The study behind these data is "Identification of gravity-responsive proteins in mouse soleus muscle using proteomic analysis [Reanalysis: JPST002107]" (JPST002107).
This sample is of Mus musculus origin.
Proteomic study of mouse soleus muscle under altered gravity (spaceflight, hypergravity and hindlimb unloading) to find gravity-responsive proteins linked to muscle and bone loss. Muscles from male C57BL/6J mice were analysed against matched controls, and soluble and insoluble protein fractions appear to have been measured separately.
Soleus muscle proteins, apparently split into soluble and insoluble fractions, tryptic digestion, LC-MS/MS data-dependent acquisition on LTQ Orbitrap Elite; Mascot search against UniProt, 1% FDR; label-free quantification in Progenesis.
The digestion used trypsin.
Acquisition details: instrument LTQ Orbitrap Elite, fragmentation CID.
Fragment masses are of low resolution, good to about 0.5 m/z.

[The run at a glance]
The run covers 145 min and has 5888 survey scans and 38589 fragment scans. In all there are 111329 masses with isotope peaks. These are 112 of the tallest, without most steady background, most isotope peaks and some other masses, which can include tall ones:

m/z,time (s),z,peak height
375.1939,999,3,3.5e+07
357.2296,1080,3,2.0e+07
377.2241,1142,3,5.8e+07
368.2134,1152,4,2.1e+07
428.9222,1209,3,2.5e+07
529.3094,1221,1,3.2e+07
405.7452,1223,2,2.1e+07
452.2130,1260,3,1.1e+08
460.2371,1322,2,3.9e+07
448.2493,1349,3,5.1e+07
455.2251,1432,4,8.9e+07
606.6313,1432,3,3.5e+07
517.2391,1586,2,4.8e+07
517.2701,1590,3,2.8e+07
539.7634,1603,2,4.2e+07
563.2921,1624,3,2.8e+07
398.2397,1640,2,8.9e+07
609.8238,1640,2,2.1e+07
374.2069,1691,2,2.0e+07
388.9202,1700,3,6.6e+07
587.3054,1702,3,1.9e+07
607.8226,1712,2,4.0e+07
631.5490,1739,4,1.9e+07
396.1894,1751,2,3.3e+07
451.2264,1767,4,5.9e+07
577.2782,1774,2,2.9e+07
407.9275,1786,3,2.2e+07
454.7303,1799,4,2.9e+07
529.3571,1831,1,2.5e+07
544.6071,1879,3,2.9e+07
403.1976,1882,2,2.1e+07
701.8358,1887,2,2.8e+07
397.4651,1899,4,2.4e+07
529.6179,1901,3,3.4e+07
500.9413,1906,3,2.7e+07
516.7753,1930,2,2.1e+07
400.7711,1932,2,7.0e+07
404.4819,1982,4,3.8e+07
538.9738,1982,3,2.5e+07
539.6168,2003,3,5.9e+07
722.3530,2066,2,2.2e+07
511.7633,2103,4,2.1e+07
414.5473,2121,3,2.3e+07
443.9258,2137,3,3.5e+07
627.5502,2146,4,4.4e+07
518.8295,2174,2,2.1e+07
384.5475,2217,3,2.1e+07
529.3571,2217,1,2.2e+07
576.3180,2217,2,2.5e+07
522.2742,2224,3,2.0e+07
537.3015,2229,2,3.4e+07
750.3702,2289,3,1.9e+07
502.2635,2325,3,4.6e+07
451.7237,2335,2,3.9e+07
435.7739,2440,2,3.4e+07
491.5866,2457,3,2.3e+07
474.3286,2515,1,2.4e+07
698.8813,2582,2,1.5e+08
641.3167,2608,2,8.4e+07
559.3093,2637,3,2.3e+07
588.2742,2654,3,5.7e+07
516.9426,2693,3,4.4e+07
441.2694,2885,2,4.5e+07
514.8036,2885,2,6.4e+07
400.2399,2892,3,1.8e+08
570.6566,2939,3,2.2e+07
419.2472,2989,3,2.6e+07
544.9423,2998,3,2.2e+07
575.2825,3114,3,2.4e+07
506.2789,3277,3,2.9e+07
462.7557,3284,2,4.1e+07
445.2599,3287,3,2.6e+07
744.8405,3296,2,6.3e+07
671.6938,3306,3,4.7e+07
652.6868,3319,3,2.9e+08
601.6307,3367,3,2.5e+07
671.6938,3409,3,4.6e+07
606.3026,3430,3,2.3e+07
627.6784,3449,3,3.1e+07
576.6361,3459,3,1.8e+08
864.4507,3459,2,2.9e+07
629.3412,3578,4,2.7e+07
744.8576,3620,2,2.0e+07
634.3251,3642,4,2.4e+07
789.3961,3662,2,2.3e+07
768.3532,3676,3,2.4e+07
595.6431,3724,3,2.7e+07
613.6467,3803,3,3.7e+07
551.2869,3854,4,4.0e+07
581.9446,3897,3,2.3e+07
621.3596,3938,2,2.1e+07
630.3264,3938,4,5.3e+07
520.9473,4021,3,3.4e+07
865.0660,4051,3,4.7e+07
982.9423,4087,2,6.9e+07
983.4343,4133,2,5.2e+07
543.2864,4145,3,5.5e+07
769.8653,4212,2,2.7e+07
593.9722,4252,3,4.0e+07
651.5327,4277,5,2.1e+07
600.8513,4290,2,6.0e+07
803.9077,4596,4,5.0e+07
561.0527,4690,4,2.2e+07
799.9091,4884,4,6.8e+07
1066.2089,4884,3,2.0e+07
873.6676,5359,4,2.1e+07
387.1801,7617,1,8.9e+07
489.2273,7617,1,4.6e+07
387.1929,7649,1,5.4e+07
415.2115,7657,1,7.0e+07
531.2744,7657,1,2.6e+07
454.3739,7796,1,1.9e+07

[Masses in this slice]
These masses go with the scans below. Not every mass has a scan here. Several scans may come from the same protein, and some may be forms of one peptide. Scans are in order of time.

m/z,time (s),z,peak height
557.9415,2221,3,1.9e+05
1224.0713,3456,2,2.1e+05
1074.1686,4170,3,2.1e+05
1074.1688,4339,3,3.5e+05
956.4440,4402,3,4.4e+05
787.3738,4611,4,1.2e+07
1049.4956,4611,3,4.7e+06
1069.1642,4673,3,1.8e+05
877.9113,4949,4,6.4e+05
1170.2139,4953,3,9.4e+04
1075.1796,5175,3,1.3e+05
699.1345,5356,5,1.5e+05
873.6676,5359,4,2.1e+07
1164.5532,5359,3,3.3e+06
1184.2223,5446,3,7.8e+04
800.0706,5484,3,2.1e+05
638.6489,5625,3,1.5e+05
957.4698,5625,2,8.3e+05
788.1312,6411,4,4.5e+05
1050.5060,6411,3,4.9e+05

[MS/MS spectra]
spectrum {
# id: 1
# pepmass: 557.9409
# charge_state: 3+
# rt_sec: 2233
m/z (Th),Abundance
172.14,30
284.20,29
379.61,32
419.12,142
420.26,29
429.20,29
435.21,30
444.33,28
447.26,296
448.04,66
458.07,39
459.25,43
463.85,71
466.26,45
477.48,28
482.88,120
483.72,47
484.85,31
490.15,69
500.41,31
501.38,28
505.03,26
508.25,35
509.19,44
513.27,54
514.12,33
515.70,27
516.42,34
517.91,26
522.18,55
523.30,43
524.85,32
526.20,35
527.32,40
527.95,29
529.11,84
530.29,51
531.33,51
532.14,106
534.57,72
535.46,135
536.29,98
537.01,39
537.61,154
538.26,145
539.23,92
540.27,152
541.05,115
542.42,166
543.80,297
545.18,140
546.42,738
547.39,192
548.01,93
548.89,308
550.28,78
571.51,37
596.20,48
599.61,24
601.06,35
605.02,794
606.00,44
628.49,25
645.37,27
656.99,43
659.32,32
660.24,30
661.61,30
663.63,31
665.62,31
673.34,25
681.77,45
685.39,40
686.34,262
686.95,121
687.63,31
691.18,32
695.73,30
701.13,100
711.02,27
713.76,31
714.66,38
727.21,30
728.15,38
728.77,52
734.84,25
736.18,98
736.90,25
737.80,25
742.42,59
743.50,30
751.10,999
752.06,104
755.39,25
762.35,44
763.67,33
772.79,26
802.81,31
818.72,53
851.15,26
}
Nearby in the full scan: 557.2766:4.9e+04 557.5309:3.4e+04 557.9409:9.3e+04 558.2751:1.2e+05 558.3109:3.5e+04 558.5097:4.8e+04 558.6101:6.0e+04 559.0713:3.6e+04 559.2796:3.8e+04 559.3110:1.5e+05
Peptide candidates:
1) [Carbamyl]-QEYDEAGPSIVHRK [fairly high]
From: Actin, alpha skeletal muscle (Acta1, P68134) (or a close relative)
Interpreted peaks:
482.88  y9++
605.02  y11++
686.34  y12++
751.10  y13++
172.14  b1+
538.26  y10-H2O++
419.12  y7++ or b7++
447.26  y8++ or b3-NH3+

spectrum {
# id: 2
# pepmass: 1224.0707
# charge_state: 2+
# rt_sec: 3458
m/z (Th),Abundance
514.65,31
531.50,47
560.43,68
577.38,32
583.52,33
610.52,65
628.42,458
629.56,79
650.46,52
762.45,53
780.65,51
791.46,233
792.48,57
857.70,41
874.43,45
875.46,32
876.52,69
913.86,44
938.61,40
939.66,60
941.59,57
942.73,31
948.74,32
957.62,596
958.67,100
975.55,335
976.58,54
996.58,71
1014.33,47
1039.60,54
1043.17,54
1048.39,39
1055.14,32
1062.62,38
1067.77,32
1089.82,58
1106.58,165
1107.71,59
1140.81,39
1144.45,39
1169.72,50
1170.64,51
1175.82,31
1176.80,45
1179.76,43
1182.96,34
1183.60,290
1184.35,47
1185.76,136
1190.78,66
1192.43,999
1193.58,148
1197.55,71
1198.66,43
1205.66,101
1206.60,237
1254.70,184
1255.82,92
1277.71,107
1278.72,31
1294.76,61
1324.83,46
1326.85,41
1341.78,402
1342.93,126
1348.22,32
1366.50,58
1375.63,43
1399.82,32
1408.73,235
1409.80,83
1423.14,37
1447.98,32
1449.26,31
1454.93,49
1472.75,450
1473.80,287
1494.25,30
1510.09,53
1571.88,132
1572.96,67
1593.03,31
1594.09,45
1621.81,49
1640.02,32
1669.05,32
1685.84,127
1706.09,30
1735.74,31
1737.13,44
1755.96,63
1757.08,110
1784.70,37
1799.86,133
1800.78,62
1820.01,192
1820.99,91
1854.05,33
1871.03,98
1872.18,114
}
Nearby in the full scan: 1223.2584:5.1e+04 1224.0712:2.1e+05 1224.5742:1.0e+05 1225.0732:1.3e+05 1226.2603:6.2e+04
Peptide candidates:
1) [Carbamidomethyl]-KDLYANNVMSGGTTM[Oxidation]YPGIADR [low]
2) K[Carbamidomethyl]DLYANNVMSGGTTM[Oxidation]YPGIADR [very low]
The fragments leave the site open.
From: Actin, alpha skeletal muscle (Acta1, P68134), if the peptide is right
Interpreted peaks (best match):
531.50  y5+
628.42  y6+
791.46  y7+
938.61  y8+
1039.60  y9+
1197.55  y11+
1254.70  y12+
1341.78  y13+
1472.75  y14+
1571.88  y15+
1685.84  y16+
1799.86  y17+
1871.03  y18+
577.38  b4+
762.45  b6+
876.52  b7+
975.55  b8+
1106.58  b9+
1408.73  b13+
1820.01  b16+
560.43  b4-NH3+
957.62  b8-H2O+
629.56  y6+ M+1
792.48  y7+ M+1
958.67  b8-H2O+ M+1
976.58  b8+ M+1
1107.71  b9+ M+1
1198.66  y11+ M+1
1255.82  y12+ M+1
1342.93  y13+ M+1
1409.80  b13+ M+1
1473.80  y14+ M+1
1572.96  y15+ M+1
1800.78  y17+ M+1
1820.99  b16+ M+1
1872.18  y18+ M+1

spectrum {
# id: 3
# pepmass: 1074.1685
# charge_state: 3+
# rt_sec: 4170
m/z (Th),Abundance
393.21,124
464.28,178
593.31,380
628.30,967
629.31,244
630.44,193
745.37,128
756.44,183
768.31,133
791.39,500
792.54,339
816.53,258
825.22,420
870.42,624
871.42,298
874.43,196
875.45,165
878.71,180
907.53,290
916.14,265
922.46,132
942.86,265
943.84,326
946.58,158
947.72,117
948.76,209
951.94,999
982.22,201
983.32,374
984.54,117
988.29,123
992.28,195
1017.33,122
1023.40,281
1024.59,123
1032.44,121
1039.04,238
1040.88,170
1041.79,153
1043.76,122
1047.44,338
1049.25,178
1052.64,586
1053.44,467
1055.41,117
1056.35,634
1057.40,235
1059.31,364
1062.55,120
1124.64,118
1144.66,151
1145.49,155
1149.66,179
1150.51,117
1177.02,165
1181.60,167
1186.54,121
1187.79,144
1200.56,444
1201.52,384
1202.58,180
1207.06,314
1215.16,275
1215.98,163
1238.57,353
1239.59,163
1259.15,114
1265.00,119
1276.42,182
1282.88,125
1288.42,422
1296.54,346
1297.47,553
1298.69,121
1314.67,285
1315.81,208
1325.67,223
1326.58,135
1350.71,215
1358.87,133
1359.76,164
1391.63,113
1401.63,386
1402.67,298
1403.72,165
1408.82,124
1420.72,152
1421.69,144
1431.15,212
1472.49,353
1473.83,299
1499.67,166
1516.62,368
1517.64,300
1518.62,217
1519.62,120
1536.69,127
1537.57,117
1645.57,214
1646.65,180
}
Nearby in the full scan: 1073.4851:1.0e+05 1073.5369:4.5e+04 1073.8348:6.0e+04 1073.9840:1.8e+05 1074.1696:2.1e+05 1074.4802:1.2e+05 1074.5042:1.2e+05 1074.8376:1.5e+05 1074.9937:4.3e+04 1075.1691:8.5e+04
Peptide candidates:
1) C[Carbamidomethyl]DIDIRK[Carboxymethyl]DLYANNVM[Oxidation]SGGTTMYPGIADR [very low]
From: Actin, alpha skeletal muscle (Acta1, P68134), if the peptide is right
Interpreted peaks:
628.30  y6+
791.39  y7+
922.46  y8+
1023.40  y9+
1124.64  y10+
1181.60  y11+
1238.57  y12+
1325.67  y13+
1472.49  y14+
1017.33  y19++
1350.71  b10+
768.31  b12++
825.22  b13++
948.76  b15++
992.28  b16++
1049.25  b18++
1297.47  b22++
629.31  y6+ M+1
1024.59  y9+ M+1
1239.59  y12+ M+1
1326.58  y13+ M+1

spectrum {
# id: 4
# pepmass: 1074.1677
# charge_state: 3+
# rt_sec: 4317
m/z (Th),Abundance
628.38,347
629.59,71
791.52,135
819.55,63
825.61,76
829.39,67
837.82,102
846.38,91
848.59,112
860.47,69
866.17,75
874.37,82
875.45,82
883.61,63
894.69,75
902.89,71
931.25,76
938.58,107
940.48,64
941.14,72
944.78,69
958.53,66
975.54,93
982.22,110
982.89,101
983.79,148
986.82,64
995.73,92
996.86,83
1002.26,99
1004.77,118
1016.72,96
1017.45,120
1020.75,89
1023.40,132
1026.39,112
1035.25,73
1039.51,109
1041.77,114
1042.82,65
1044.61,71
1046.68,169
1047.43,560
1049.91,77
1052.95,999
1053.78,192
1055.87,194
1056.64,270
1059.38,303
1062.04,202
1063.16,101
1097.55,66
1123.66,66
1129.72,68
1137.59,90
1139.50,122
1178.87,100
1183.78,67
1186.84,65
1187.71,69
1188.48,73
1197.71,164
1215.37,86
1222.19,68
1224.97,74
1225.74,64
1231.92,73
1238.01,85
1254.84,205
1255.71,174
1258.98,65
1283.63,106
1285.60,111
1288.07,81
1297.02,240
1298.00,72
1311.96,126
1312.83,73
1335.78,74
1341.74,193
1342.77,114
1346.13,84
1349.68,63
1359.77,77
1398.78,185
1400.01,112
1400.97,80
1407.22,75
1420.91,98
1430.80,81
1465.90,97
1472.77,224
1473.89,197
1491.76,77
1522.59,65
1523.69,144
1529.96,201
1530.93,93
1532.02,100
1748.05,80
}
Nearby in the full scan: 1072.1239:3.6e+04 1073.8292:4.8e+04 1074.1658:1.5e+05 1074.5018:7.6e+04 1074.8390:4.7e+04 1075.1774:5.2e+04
Peptide candidates:
1) C[Carbamidomethyl]DIDIRK[Carboxymethyl]DLYANNVMSGGTTM[Oxidation]YPGIADR [low]
From: Actin, alpha skeletal muscle (Acta1, P68134), if the peptide is right
Interpreted peaks:
628.38  y6+
791.52  y7+
938.58  y8+
1039.51  y9+
1197.71  y11+
1341.74  y13+
1472.77  y14+
1017.45  y19++
982.89  y26+++
1187.71  b9+
825.61  b13++
940.48  b15++
1430.80  b25++
1523.69  b27++
1123.66  y10-NH3+
1056.64  b8-H2O+
866.17  b14-H2O++
1342.77  y13+ M+1
1473.89  y14+ M+1

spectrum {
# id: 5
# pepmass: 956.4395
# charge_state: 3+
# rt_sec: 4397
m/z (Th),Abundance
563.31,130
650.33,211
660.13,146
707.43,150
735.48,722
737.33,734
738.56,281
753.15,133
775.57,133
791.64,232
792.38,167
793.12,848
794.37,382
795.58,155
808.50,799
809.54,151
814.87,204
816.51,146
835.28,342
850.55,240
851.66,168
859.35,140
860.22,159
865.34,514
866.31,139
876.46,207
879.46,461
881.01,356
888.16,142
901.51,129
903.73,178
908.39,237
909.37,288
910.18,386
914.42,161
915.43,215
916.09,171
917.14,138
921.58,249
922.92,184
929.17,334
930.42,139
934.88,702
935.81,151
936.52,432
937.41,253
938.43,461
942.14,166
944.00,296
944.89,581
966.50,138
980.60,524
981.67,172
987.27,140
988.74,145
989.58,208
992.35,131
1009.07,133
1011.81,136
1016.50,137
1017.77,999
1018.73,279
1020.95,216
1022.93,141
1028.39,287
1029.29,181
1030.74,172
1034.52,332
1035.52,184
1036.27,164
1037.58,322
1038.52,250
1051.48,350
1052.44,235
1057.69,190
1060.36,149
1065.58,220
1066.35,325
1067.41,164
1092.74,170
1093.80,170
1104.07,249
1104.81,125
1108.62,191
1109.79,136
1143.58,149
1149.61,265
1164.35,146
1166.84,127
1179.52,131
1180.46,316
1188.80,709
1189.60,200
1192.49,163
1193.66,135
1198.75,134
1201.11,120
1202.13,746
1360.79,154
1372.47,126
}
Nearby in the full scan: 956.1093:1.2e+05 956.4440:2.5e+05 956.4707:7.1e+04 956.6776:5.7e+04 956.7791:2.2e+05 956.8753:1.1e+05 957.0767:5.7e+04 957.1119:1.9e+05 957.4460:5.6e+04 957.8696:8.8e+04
Peptide candidates:
1) EK[Carboxymethyl]LC[Carbamidomethyl]YVALDFENEM[Oxidation]ATAASSSSLEK [medium]
From: Actin, alpha skeletal muscle (Acta1, P68134) (or a close relative), if the peptide is right
Interpreted peaks:
563.31  y5+
650.33  y6+
737.33  y7+
808.50  y8+
879.46  y9+
980.60  y10+
1051.48  y11+
859.35  y16++
1009.07  y19++
835.28  b13++
944.89  b15++
1030.74  b17++
1066.35  b18++
809.54  y8+ M+1
981.67  y10+ M+1
1052.44  y11+ M+1

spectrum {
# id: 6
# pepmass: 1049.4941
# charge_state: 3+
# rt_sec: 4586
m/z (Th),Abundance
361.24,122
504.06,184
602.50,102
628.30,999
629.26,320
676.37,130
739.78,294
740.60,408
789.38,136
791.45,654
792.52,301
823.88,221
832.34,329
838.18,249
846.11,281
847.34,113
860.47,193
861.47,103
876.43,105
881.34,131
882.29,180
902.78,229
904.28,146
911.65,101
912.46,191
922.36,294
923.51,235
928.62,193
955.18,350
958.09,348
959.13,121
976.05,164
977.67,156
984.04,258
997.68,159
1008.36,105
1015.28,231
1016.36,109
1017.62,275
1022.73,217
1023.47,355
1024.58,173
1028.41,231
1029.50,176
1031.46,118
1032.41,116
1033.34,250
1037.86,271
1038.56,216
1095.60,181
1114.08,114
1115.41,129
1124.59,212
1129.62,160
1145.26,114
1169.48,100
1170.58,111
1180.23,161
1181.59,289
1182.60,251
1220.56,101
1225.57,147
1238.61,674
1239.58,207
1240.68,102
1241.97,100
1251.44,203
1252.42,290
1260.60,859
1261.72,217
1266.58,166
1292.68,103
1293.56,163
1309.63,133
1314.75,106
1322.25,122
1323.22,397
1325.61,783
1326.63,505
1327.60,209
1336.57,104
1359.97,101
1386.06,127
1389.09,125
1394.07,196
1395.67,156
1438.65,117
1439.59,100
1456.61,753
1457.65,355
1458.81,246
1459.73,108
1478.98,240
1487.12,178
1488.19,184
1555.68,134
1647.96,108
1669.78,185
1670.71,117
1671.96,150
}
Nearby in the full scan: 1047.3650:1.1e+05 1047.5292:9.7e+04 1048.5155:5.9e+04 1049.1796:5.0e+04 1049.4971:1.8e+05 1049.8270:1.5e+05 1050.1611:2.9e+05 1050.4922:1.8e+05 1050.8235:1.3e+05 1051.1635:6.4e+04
Peptide candidates:
1) C[Carbamidomethyl]DIDIRKDLYANNVMSGGTTMYPGIADR [high]
From: Actin, alpha skeletal muscle (Acta1, P68134)
Interpreted peaks:
628.30  y6+
791.45  y7+
922.36  y8+
1023.47  y9+
1124.59  y10+
1181.59  y11+
1238.61  y12+
1325.61  y13+
1456.61  y14+
1555.68  y15+
1669.78  y16+
1322.25  y24++
958.09  y26+++
1129.62  b9+
1292.68  b10+
846.11  b14++
911.65  b15++
955.18  b16++
1487.12  b27++
1220.56  y12-H2O+
361.24  y3+ or a3+
629.26  y6+ M+1
792.52  y7+ M+1
1024.58  y9+ M+1
1182.60  y11+ M+1
1239.58  y12+ M+1
1326.63  y13+ M+1
1457.65  y14+ M+1
1670.71  y16+ M+1

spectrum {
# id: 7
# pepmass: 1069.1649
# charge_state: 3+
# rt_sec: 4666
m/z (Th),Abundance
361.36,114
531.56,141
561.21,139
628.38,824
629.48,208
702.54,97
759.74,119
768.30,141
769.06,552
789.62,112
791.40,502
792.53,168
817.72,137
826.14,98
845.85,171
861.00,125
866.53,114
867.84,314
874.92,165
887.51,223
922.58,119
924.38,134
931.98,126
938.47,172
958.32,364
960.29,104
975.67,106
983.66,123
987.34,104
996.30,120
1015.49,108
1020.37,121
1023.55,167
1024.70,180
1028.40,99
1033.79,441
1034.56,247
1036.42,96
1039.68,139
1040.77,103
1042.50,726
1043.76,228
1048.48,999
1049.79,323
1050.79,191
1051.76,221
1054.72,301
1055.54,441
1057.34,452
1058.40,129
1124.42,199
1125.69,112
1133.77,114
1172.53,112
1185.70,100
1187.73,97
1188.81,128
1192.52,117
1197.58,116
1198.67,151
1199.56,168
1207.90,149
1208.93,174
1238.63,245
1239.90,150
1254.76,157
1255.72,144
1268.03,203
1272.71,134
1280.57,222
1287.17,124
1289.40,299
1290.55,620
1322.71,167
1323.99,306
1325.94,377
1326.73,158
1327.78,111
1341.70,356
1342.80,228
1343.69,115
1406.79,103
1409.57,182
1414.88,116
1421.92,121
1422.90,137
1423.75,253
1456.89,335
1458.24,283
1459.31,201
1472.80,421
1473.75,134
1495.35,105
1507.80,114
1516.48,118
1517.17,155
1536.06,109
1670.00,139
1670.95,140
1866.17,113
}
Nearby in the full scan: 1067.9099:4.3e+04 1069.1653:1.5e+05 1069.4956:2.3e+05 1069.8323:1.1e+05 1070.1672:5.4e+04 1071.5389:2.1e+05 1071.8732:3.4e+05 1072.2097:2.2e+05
Against scan 6, the neutral mass is about 59.01 Da heavier. The peaks in common include that scan's y6+ and y7+. Shifted by that mass, divided by the ion's charge: that scan's b27++ to 1516.48.
Peptide candidates:
1) C[Carbamidomethyl]DIDIRK[Carbamyl]DLYANNVMSGGTTM[Oxidation]YPGIADR [medium]
2) C[Carbamidomethyl]DIDIRK[Carbamyl]DLYANNVM[Oxidation]SGGTTMYPGIADR [very low]
3) [Carbamyl]-C[Carbamidomethyl]DIDIRKDLYANNVMSGGTTM[Oxidation]YPGIADR [very low]
The fragments leave the site open.
From: Actin, alpha skeletal muscle (Acta1, P68134)
Interpreted peaks (best match):
628.38  y6+
791.40  y7+
938.47  y8+
1039.68  y9+
1197.58  y11+
1254.76  y12+
1341.70  y13+
1472.80  y14+
1409.57  y25++
1172.53  b9+
1406.79  b11+
867.84  b14++
1033.79  b18++
1516.48  b27++
1456.89  y26-H2O++
1042.50  b8-NH3+
1024.70  b18-H2O++
1125.69  b20-H2O++
361.36  y3+ or a3+
629.48  y6+ M+1
792.53  y7+ M+1
1040.77  y9+ M+1
1255.72  y12+ M+1
1342.80  y13+ M+1
1473.75  y14+ M+1

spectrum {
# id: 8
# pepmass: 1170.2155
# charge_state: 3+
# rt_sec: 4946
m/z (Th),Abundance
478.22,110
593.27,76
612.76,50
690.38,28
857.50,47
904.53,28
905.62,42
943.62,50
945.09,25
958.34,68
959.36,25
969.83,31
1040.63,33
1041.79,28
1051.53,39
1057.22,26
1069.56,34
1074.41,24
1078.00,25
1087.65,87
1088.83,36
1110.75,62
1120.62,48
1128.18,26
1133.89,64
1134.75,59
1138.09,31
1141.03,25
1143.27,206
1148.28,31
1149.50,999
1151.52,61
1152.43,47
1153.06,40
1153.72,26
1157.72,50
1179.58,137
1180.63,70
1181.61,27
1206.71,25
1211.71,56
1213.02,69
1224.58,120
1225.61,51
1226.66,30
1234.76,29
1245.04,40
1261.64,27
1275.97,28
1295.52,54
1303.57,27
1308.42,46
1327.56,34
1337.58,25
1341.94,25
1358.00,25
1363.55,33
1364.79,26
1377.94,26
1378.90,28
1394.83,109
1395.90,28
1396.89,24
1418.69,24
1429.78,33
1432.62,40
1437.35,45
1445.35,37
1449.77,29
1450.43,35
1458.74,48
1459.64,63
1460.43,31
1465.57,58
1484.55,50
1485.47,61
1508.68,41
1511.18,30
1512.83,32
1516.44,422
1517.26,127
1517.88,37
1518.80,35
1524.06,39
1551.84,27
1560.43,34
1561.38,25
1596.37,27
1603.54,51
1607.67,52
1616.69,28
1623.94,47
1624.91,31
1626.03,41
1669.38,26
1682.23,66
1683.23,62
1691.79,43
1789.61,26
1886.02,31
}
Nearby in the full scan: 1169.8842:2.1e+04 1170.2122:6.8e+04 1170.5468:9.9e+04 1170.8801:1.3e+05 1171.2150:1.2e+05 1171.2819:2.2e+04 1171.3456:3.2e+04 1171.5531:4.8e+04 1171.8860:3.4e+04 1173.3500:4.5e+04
Peptide candidates:
1) FRC[Carbamidomethyl]PETLFQPSFIGM[Oxidation]ESAGIHETTYN[Deamidated]SIMK [high]
From: Actin, alpha skeletal muscle (Acta1, P68134) (or a close relative)
Interpreted peaks:
478.22  y4+
593.27  y5+
857.50  y7+
958.34  y8+
1087.65  y9+
1224.58  y10+
1337.58  y11+
1394.83  y12+
943.62  y17++
690.38  b5+
904.53  b7+
1051.53  b8+
1179.58  b9+
1363.55  b11+
1623.94  b13+
1143.27  b20++
1211.71  b21++
1458.74  b25++
1516.44  b26++
959.36  y8+ M+1
1088.83  y9+ M+1
1180.63  b9+ M+1
1225.61  y10+ M+1
1395.90  y12+ M+1
1624.91  b13+ M+1

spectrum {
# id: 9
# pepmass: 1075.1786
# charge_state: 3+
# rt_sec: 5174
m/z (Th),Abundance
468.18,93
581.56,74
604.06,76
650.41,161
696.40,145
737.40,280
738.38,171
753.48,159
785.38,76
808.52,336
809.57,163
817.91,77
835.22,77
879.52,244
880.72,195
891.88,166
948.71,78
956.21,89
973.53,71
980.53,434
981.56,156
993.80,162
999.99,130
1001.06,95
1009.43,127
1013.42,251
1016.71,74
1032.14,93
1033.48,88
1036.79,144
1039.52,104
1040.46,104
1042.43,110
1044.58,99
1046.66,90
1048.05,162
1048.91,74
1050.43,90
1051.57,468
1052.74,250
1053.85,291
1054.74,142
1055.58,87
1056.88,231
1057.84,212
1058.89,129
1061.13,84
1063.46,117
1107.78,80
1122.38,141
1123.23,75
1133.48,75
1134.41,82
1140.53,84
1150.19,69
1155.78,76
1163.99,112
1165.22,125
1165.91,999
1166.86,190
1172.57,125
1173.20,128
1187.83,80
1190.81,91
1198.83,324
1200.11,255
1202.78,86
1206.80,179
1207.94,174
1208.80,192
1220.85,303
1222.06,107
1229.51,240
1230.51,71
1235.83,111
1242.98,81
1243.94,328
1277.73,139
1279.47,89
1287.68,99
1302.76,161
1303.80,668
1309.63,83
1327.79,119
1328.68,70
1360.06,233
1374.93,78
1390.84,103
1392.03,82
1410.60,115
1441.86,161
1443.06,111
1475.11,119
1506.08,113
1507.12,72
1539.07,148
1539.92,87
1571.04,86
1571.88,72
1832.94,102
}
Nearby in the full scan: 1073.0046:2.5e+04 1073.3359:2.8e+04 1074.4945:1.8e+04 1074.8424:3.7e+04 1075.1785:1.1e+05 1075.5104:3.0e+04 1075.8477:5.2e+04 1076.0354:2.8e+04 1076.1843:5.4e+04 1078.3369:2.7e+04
Peptide candidates:
1) DIKEK[Carboxymethyl]LC[Carbamidomethyl]YVALDFENEM[Oxidation]ATAASSSSLEK [very low]
2) DIK[Carboxymethyl]EKLC[Carbamidomethyl]YVALDFENEM[Oxidation]ATAASSSSLEK [very low]
The fragments leave the site open.
From: Actin, alpha skeletal muscle (Acta1, P68134) (or a close relative), if the peptide is right
Interpreted peaks (best match):
650.41  y6+
737.40  y7+
808.52  y8+
879.52  y9+
980.53  y10+
1051.57  y11+
1198.83  y12+
1327.79  y13+
1441.86  y14+
1832.94  y17+
973.53  y18++
785.38  b6+
696.40  b11++
1173.20  b19++
1208.80  b20++
1243.94  b21++
1287.68  b22++
1374.93  b24++
1309.63  y13-H2O+
738.38  y7+ M+1
809.57  y8+ M+1
981.56  y10+ M+1
1052.74  y11+ M+1
1328.68  y13+ M+1

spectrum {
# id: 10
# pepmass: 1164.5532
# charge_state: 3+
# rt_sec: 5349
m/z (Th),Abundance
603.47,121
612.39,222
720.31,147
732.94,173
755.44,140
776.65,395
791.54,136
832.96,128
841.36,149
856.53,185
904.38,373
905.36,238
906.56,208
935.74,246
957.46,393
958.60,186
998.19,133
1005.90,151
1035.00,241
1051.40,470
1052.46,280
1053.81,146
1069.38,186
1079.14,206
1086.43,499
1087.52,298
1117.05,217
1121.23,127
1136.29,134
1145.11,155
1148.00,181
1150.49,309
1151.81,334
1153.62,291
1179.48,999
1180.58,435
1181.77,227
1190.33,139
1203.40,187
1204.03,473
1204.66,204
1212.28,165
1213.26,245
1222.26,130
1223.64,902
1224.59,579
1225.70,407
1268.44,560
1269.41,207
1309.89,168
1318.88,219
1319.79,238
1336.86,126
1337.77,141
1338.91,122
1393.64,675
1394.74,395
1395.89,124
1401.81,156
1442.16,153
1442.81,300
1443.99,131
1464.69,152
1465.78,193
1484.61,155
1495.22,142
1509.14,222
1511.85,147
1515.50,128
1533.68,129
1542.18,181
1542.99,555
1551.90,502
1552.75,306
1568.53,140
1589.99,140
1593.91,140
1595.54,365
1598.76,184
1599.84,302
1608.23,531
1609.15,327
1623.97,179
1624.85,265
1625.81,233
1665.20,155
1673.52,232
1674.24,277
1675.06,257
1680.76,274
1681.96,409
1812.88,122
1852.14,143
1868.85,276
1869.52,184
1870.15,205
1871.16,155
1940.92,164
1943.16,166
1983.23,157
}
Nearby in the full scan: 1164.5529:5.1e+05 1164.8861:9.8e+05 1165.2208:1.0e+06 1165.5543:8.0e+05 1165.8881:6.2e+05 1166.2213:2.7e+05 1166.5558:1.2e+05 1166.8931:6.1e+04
Against scan 8, this peptide measures about 16.99 Da lighter. Recurring here: that scan's b7+, b8+ and b9+.
Peptide candidates:
1) FRC[Carbamidomethyl]PETLFQPSFIGMESAGIHETTYNSIMK [high]
From: Actin, alpha skeletal muscle (Acta1, P68134) (or a close relative)
Interpreted peaks:
755.44  y6+
856.53  y7+
957.46  y8+
1086.43  y9+
1223.64  y10+
612.39  y10++
1393.64  y12+
1464.69  y13+
732.94  y13++
1868.85  y17+
1401.81  y25++
904.38  b7+
1051.40  b8+
1179.48  b9+
1940.92  b16+
1204.03  b21++
1268.44  b22++
1318.88  b23++
1608.23  b28++
1673.52  b29++
1533.68  y14-H2O+
1542.18  b27-H2O++
1598.76  b28-H2O++
841.36  y15++ or b14++
1680.76  y15+ or b14+
905.36  b7+ M+1
958.60  y8+ M+1
1052.46  b8+ M+1
1087.52  y9+ M+1
1180.58  b9+ M+1
1224.59  y10+ M+1
1394.74  y12+ M+1

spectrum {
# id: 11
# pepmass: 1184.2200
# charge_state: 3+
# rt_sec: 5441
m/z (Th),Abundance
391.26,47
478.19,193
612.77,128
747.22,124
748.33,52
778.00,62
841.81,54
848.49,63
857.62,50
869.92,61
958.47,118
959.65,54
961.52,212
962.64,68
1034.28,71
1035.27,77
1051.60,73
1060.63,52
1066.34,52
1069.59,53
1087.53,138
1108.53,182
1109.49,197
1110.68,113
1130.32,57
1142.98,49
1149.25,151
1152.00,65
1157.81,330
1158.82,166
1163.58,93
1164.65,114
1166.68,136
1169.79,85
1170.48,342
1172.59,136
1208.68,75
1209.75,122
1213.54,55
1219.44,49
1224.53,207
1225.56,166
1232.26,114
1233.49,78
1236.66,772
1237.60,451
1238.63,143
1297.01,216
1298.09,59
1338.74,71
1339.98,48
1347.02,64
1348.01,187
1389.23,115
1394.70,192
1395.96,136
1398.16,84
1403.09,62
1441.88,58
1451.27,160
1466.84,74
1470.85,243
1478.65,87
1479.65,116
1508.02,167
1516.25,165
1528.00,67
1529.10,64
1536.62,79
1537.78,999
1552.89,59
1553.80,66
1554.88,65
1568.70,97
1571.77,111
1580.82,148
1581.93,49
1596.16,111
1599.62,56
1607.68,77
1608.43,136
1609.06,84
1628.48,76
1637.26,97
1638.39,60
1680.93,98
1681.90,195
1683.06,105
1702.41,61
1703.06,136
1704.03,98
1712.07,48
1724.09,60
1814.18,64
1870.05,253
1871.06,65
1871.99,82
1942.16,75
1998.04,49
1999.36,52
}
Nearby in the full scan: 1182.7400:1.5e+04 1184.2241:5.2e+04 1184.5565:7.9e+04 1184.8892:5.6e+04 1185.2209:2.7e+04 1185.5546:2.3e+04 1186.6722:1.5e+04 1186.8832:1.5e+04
Peptide candidates: none found

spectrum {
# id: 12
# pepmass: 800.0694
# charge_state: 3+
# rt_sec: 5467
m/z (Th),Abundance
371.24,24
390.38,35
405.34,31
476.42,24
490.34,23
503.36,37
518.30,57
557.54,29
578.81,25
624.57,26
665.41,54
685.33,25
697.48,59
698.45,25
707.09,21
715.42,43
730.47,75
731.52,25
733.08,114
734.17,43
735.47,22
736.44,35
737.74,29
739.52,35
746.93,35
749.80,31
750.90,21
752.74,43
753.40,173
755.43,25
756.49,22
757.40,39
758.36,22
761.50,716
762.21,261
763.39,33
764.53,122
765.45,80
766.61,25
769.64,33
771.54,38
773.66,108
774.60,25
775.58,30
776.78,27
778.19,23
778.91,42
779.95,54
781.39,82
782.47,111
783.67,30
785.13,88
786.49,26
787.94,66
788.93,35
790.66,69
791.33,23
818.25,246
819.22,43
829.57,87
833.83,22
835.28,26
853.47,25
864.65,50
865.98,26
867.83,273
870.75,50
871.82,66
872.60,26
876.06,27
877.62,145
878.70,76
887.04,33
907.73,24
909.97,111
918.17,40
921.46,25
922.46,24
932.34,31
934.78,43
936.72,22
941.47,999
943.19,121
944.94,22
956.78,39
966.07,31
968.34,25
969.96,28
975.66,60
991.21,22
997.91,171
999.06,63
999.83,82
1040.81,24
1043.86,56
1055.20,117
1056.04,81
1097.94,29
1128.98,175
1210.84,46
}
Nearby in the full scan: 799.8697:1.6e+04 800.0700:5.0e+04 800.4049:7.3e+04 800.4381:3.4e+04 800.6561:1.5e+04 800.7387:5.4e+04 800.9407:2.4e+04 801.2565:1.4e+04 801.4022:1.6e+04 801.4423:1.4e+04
Peptide candidates:
1) AAFDIFVLGAEDGC[Carbamidomethyl]ISTK[Carbamidomethyl]ELGK [low]
2) AAFDIFVLGAEDGC[Carbamidomethyl]ISTKE[Carbamidomethyl]LGK [very low]
3) AAFDIFVLGAEDGC[Carbamidomethyl]ISTKELGK[Carbamidomethyl] [very low]
The fragments leave the site open.
From: Troponin C, slow skeletal and cardiac muscles (Tnnc1, P19123), if the peptide is right
Interpreted peaks (best match):
733.08  y13++
761.50  y14++
818.25  y15++
867.83  y16++
941.47  y17++
997.91  y18++
1055.20  y19++
1128.98  y20++
518.30  b5+
764.53  b7+
877.62  b8+
781.39  b15-H2O++
878.70  b8+ M+1

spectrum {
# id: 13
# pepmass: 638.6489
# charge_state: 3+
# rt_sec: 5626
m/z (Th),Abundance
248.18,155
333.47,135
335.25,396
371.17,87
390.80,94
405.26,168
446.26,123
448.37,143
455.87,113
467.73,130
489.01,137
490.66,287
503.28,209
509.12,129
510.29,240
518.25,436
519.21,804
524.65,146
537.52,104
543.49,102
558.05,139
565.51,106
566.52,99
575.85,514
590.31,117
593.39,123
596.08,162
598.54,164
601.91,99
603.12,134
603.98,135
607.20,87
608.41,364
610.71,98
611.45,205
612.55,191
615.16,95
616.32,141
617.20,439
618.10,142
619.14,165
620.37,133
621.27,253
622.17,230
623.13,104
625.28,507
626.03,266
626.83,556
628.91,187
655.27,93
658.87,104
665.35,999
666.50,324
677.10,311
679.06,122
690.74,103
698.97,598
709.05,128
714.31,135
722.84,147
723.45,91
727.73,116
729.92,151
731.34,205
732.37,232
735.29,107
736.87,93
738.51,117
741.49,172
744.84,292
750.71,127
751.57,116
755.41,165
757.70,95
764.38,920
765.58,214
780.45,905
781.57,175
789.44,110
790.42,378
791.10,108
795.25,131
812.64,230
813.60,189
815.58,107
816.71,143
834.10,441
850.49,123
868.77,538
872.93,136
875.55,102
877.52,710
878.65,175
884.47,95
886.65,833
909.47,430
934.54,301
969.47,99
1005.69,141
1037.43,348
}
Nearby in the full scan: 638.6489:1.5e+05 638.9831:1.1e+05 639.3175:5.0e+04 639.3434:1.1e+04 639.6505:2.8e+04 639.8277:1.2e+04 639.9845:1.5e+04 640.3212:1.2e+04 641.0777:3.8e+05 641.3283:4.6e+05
Peptide candidates:
1) AAFDIFVLGAEDGC[Carbamidomethyl]ISTK [high]
From: Troponin C, slow skeletal and cardiac muscles (Tnnc1, P19123)
Interpreted peaks:
248.18  y2+
335.25  y3+
448.37  y4+
608.41  y5+
780.45  y7+
909.47  y8+
1037.43  y10+
519.21  y10++
575.85  y11++
698.97  y13++
755.41  y14++
886.65  y16++
405.26  b4+
518.25  b5+
764.38  b7+
877.52  b8+
934.54  b9+
503.28  b10++
790.42  b15++
834.10  b16++
884.47  b17++
590.31  y5-H2O+
625.28  y12++ or b12++
665.35  y6+ or b6+
765.58  b7+ M+1
781.57  y7+ M+1
878.65  b8+ M+1

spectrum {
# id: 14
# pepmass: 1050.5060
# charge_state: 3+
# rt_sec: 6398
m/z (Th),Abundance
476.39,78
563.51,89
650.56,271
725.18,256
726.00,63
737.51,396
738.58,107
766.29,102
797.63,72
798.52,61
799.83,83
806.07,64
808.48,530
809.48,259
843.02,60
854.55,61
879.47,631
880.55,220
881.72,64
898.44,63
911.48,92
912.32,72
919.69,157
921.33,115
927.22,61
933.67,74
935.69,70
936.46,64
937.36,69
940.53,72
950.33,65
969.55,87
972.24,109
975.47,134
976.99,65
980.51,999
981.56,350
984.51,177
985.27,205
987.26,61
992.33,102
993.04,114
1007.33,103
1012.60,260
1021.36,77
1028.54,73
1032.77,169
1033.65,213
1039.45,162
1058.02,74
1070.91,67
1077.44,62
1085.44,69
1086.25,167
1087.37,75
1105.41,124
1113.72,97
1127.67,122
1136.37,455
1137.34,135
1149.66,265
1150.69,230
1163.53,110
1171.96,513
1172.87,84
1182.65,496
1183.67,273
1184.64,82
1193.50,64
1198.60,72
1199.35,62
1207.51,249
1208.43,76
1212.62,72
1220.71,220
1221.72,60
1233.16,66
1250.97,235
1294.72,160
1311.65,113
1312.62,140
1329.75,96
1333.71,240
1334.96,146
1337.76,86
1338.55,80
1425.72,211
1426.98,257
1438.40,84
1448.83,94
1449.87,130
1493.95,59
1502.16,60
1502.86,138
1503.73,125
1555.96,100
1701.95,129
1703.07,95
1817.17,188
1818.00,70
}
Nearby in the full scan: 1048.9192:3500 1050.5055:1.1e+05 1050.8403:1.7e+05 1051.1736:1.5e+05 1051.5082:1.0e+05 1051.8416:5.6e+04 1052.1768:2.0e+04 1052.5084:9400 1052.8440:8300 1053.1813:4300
Peptide candidates:
1) DIKEKLC[Carbamidomethyl]YVALDFENEMATAASSSSLEK [high]
From: Actin, alpha skeletal muscle (Acta1, P68134) (or a close relative)
Interpreted peaks:
476.39  y4+
563.51  y5+
737.51  y7+
808.48  y8+
879.47  y9+
980.51  y10+
1182.65  y12+
1311.65  y13+
1425.72  y14+
1701.95  y16+
1149.66  b9+
1220.71  b10+
1333.71  b11+
1448.83  b12+
725.18  b12++
984.51  b16++
1136.37  b19++
1171.96  b20++
1250.97  b22++
1337.76  b24++
921.33  b25+++
1033.65  b8-NH3+ or y11-H2O+
738.58  y7+ M+1
809.48  y8+ M+1
880.55  y9+ M+1
981.56  y10+ M+1
1150.69  b9+ M+1
1183.67  y12+ M+1
1221.72  b10+ M+1
1703.07  y16+ M+1

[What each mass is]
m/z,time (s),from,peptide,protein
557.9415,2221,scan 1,[Carbamyl]-QEYDEAGPSIVHRK,Acta1 (or a close relative)
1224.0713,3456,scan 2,[Carbamidomethyl]-KDLYANNVMSGGTTM[Oxidation]YPGIADR (uncertain),"Acta1, if the peptide is right"
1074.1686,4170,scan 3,C[Carbamidomethyl]DIDIRK[Carboxymethyl]DLYANNVM[Oxidation]SGGTTMYPGIADR (only a guess),"Acta1, if the peptide is right"
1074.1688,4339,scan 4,C[Carbamidomethyl]DIDIRK[Carboxymethyl]DLYANNVMSGGTTM[Oxidation]YPGIADR (uncertain),"Acta1, if the peptide is right"
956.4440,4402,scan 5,EK[Carboxymethyl]LC[Carbamidomethyl]YVALDFENEM[Oxidation]ATAASSSSLEK (uncertain),"Acta1 (or a close relative), if the peptide is right"
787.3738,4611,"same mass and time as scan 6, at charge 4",C[Carbamidomethyl]DIDIRKDLYANNVMSGGTTMYPGIADR,Acta1
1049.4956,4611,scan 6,C[Carbamidomethyl]DIDIRKDLYANNVMSGGTTMYPGIADR,Acta1
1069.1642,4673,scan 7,C[Carbamidomethyl]DIDIRK[Carbamyl]DLYANNVMSGGTTM[Oxidation]YPGIADR (site uncertain),Acta1
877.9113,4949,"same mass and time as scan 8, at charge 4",FRC[Carbamidomethyl]PETLFQPSFIGM[Oxidation]ESAGIHETTYN[Deamidated]SIMK,Acta1 (or a close relative)
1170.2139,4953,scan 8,FRC[Carbamidomethyl]PETLFQPSFIGM[Oxidation]ESAGIHETTYN[Deamidated]SIMK,Acta1 (or a close relative)
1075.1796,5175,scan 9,DIKEK[Carboxymethyl]LC[Carbamidomethyl]YVALDFENEM[Oxidation]ATAASSSSLEK (only a guess),"Acta1 (or a close relative), if the peptide is right"
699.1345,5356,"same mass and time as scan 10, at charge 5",FRC[Carbamidomethyl]PETLFQPSFIGMESAGIHETTYNSIMK,Acta1 (or a close relative)
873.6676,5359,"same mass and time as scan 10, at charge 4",FRC[Carbamidomethyl]PETLFQPSFIGMESAGIHETTYNSIMK,Acta1 (or a close relative)
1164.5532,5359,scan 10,FRC[Carbamidomethyl]PETLFQPSFIGMESAGIHETTYNSIMK,Acta1 (or a close relative)
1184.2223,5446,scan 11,unlabelled,-
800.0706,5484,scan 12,AAFDIFVLGAEDGC[Carbamidomethyl]ISTK[Carbamidomethyl]ELGK (only a guess),"Tnnc1, if the peptide is right"
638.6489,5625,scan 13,AAFDIFVLGAEDGC[Carbamidomethyl]ISTK,Tnnc1
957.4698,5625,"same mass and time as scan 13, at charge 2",AAFDIFVLGAEDGC[Carbamidomethyl]ISTK,Tnnc1
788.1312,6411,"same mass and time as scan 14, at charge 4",DIKEKLC[Carbamidomethyl]YVALDFENEMATAASSSSLEK,Acta1 (or a close relative)
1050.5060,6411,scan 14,DIKEKLC[Carbamidomethyl]YVALDFENEMATAASSSSLEK,Acta1 (or a close relative)

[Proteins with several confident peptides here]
- Scans 1, 6, 7, 8, 10 and 14: 4 peptides of Actin, alpha skeletal muscle (Acta1, P68134). These scans cover residues 213-240, 257-314 and 362-375 of its 377 residues. 3 of the peptides could also come from a close relative. Scans 2, 3, 4, 5 and 9 may belong here too.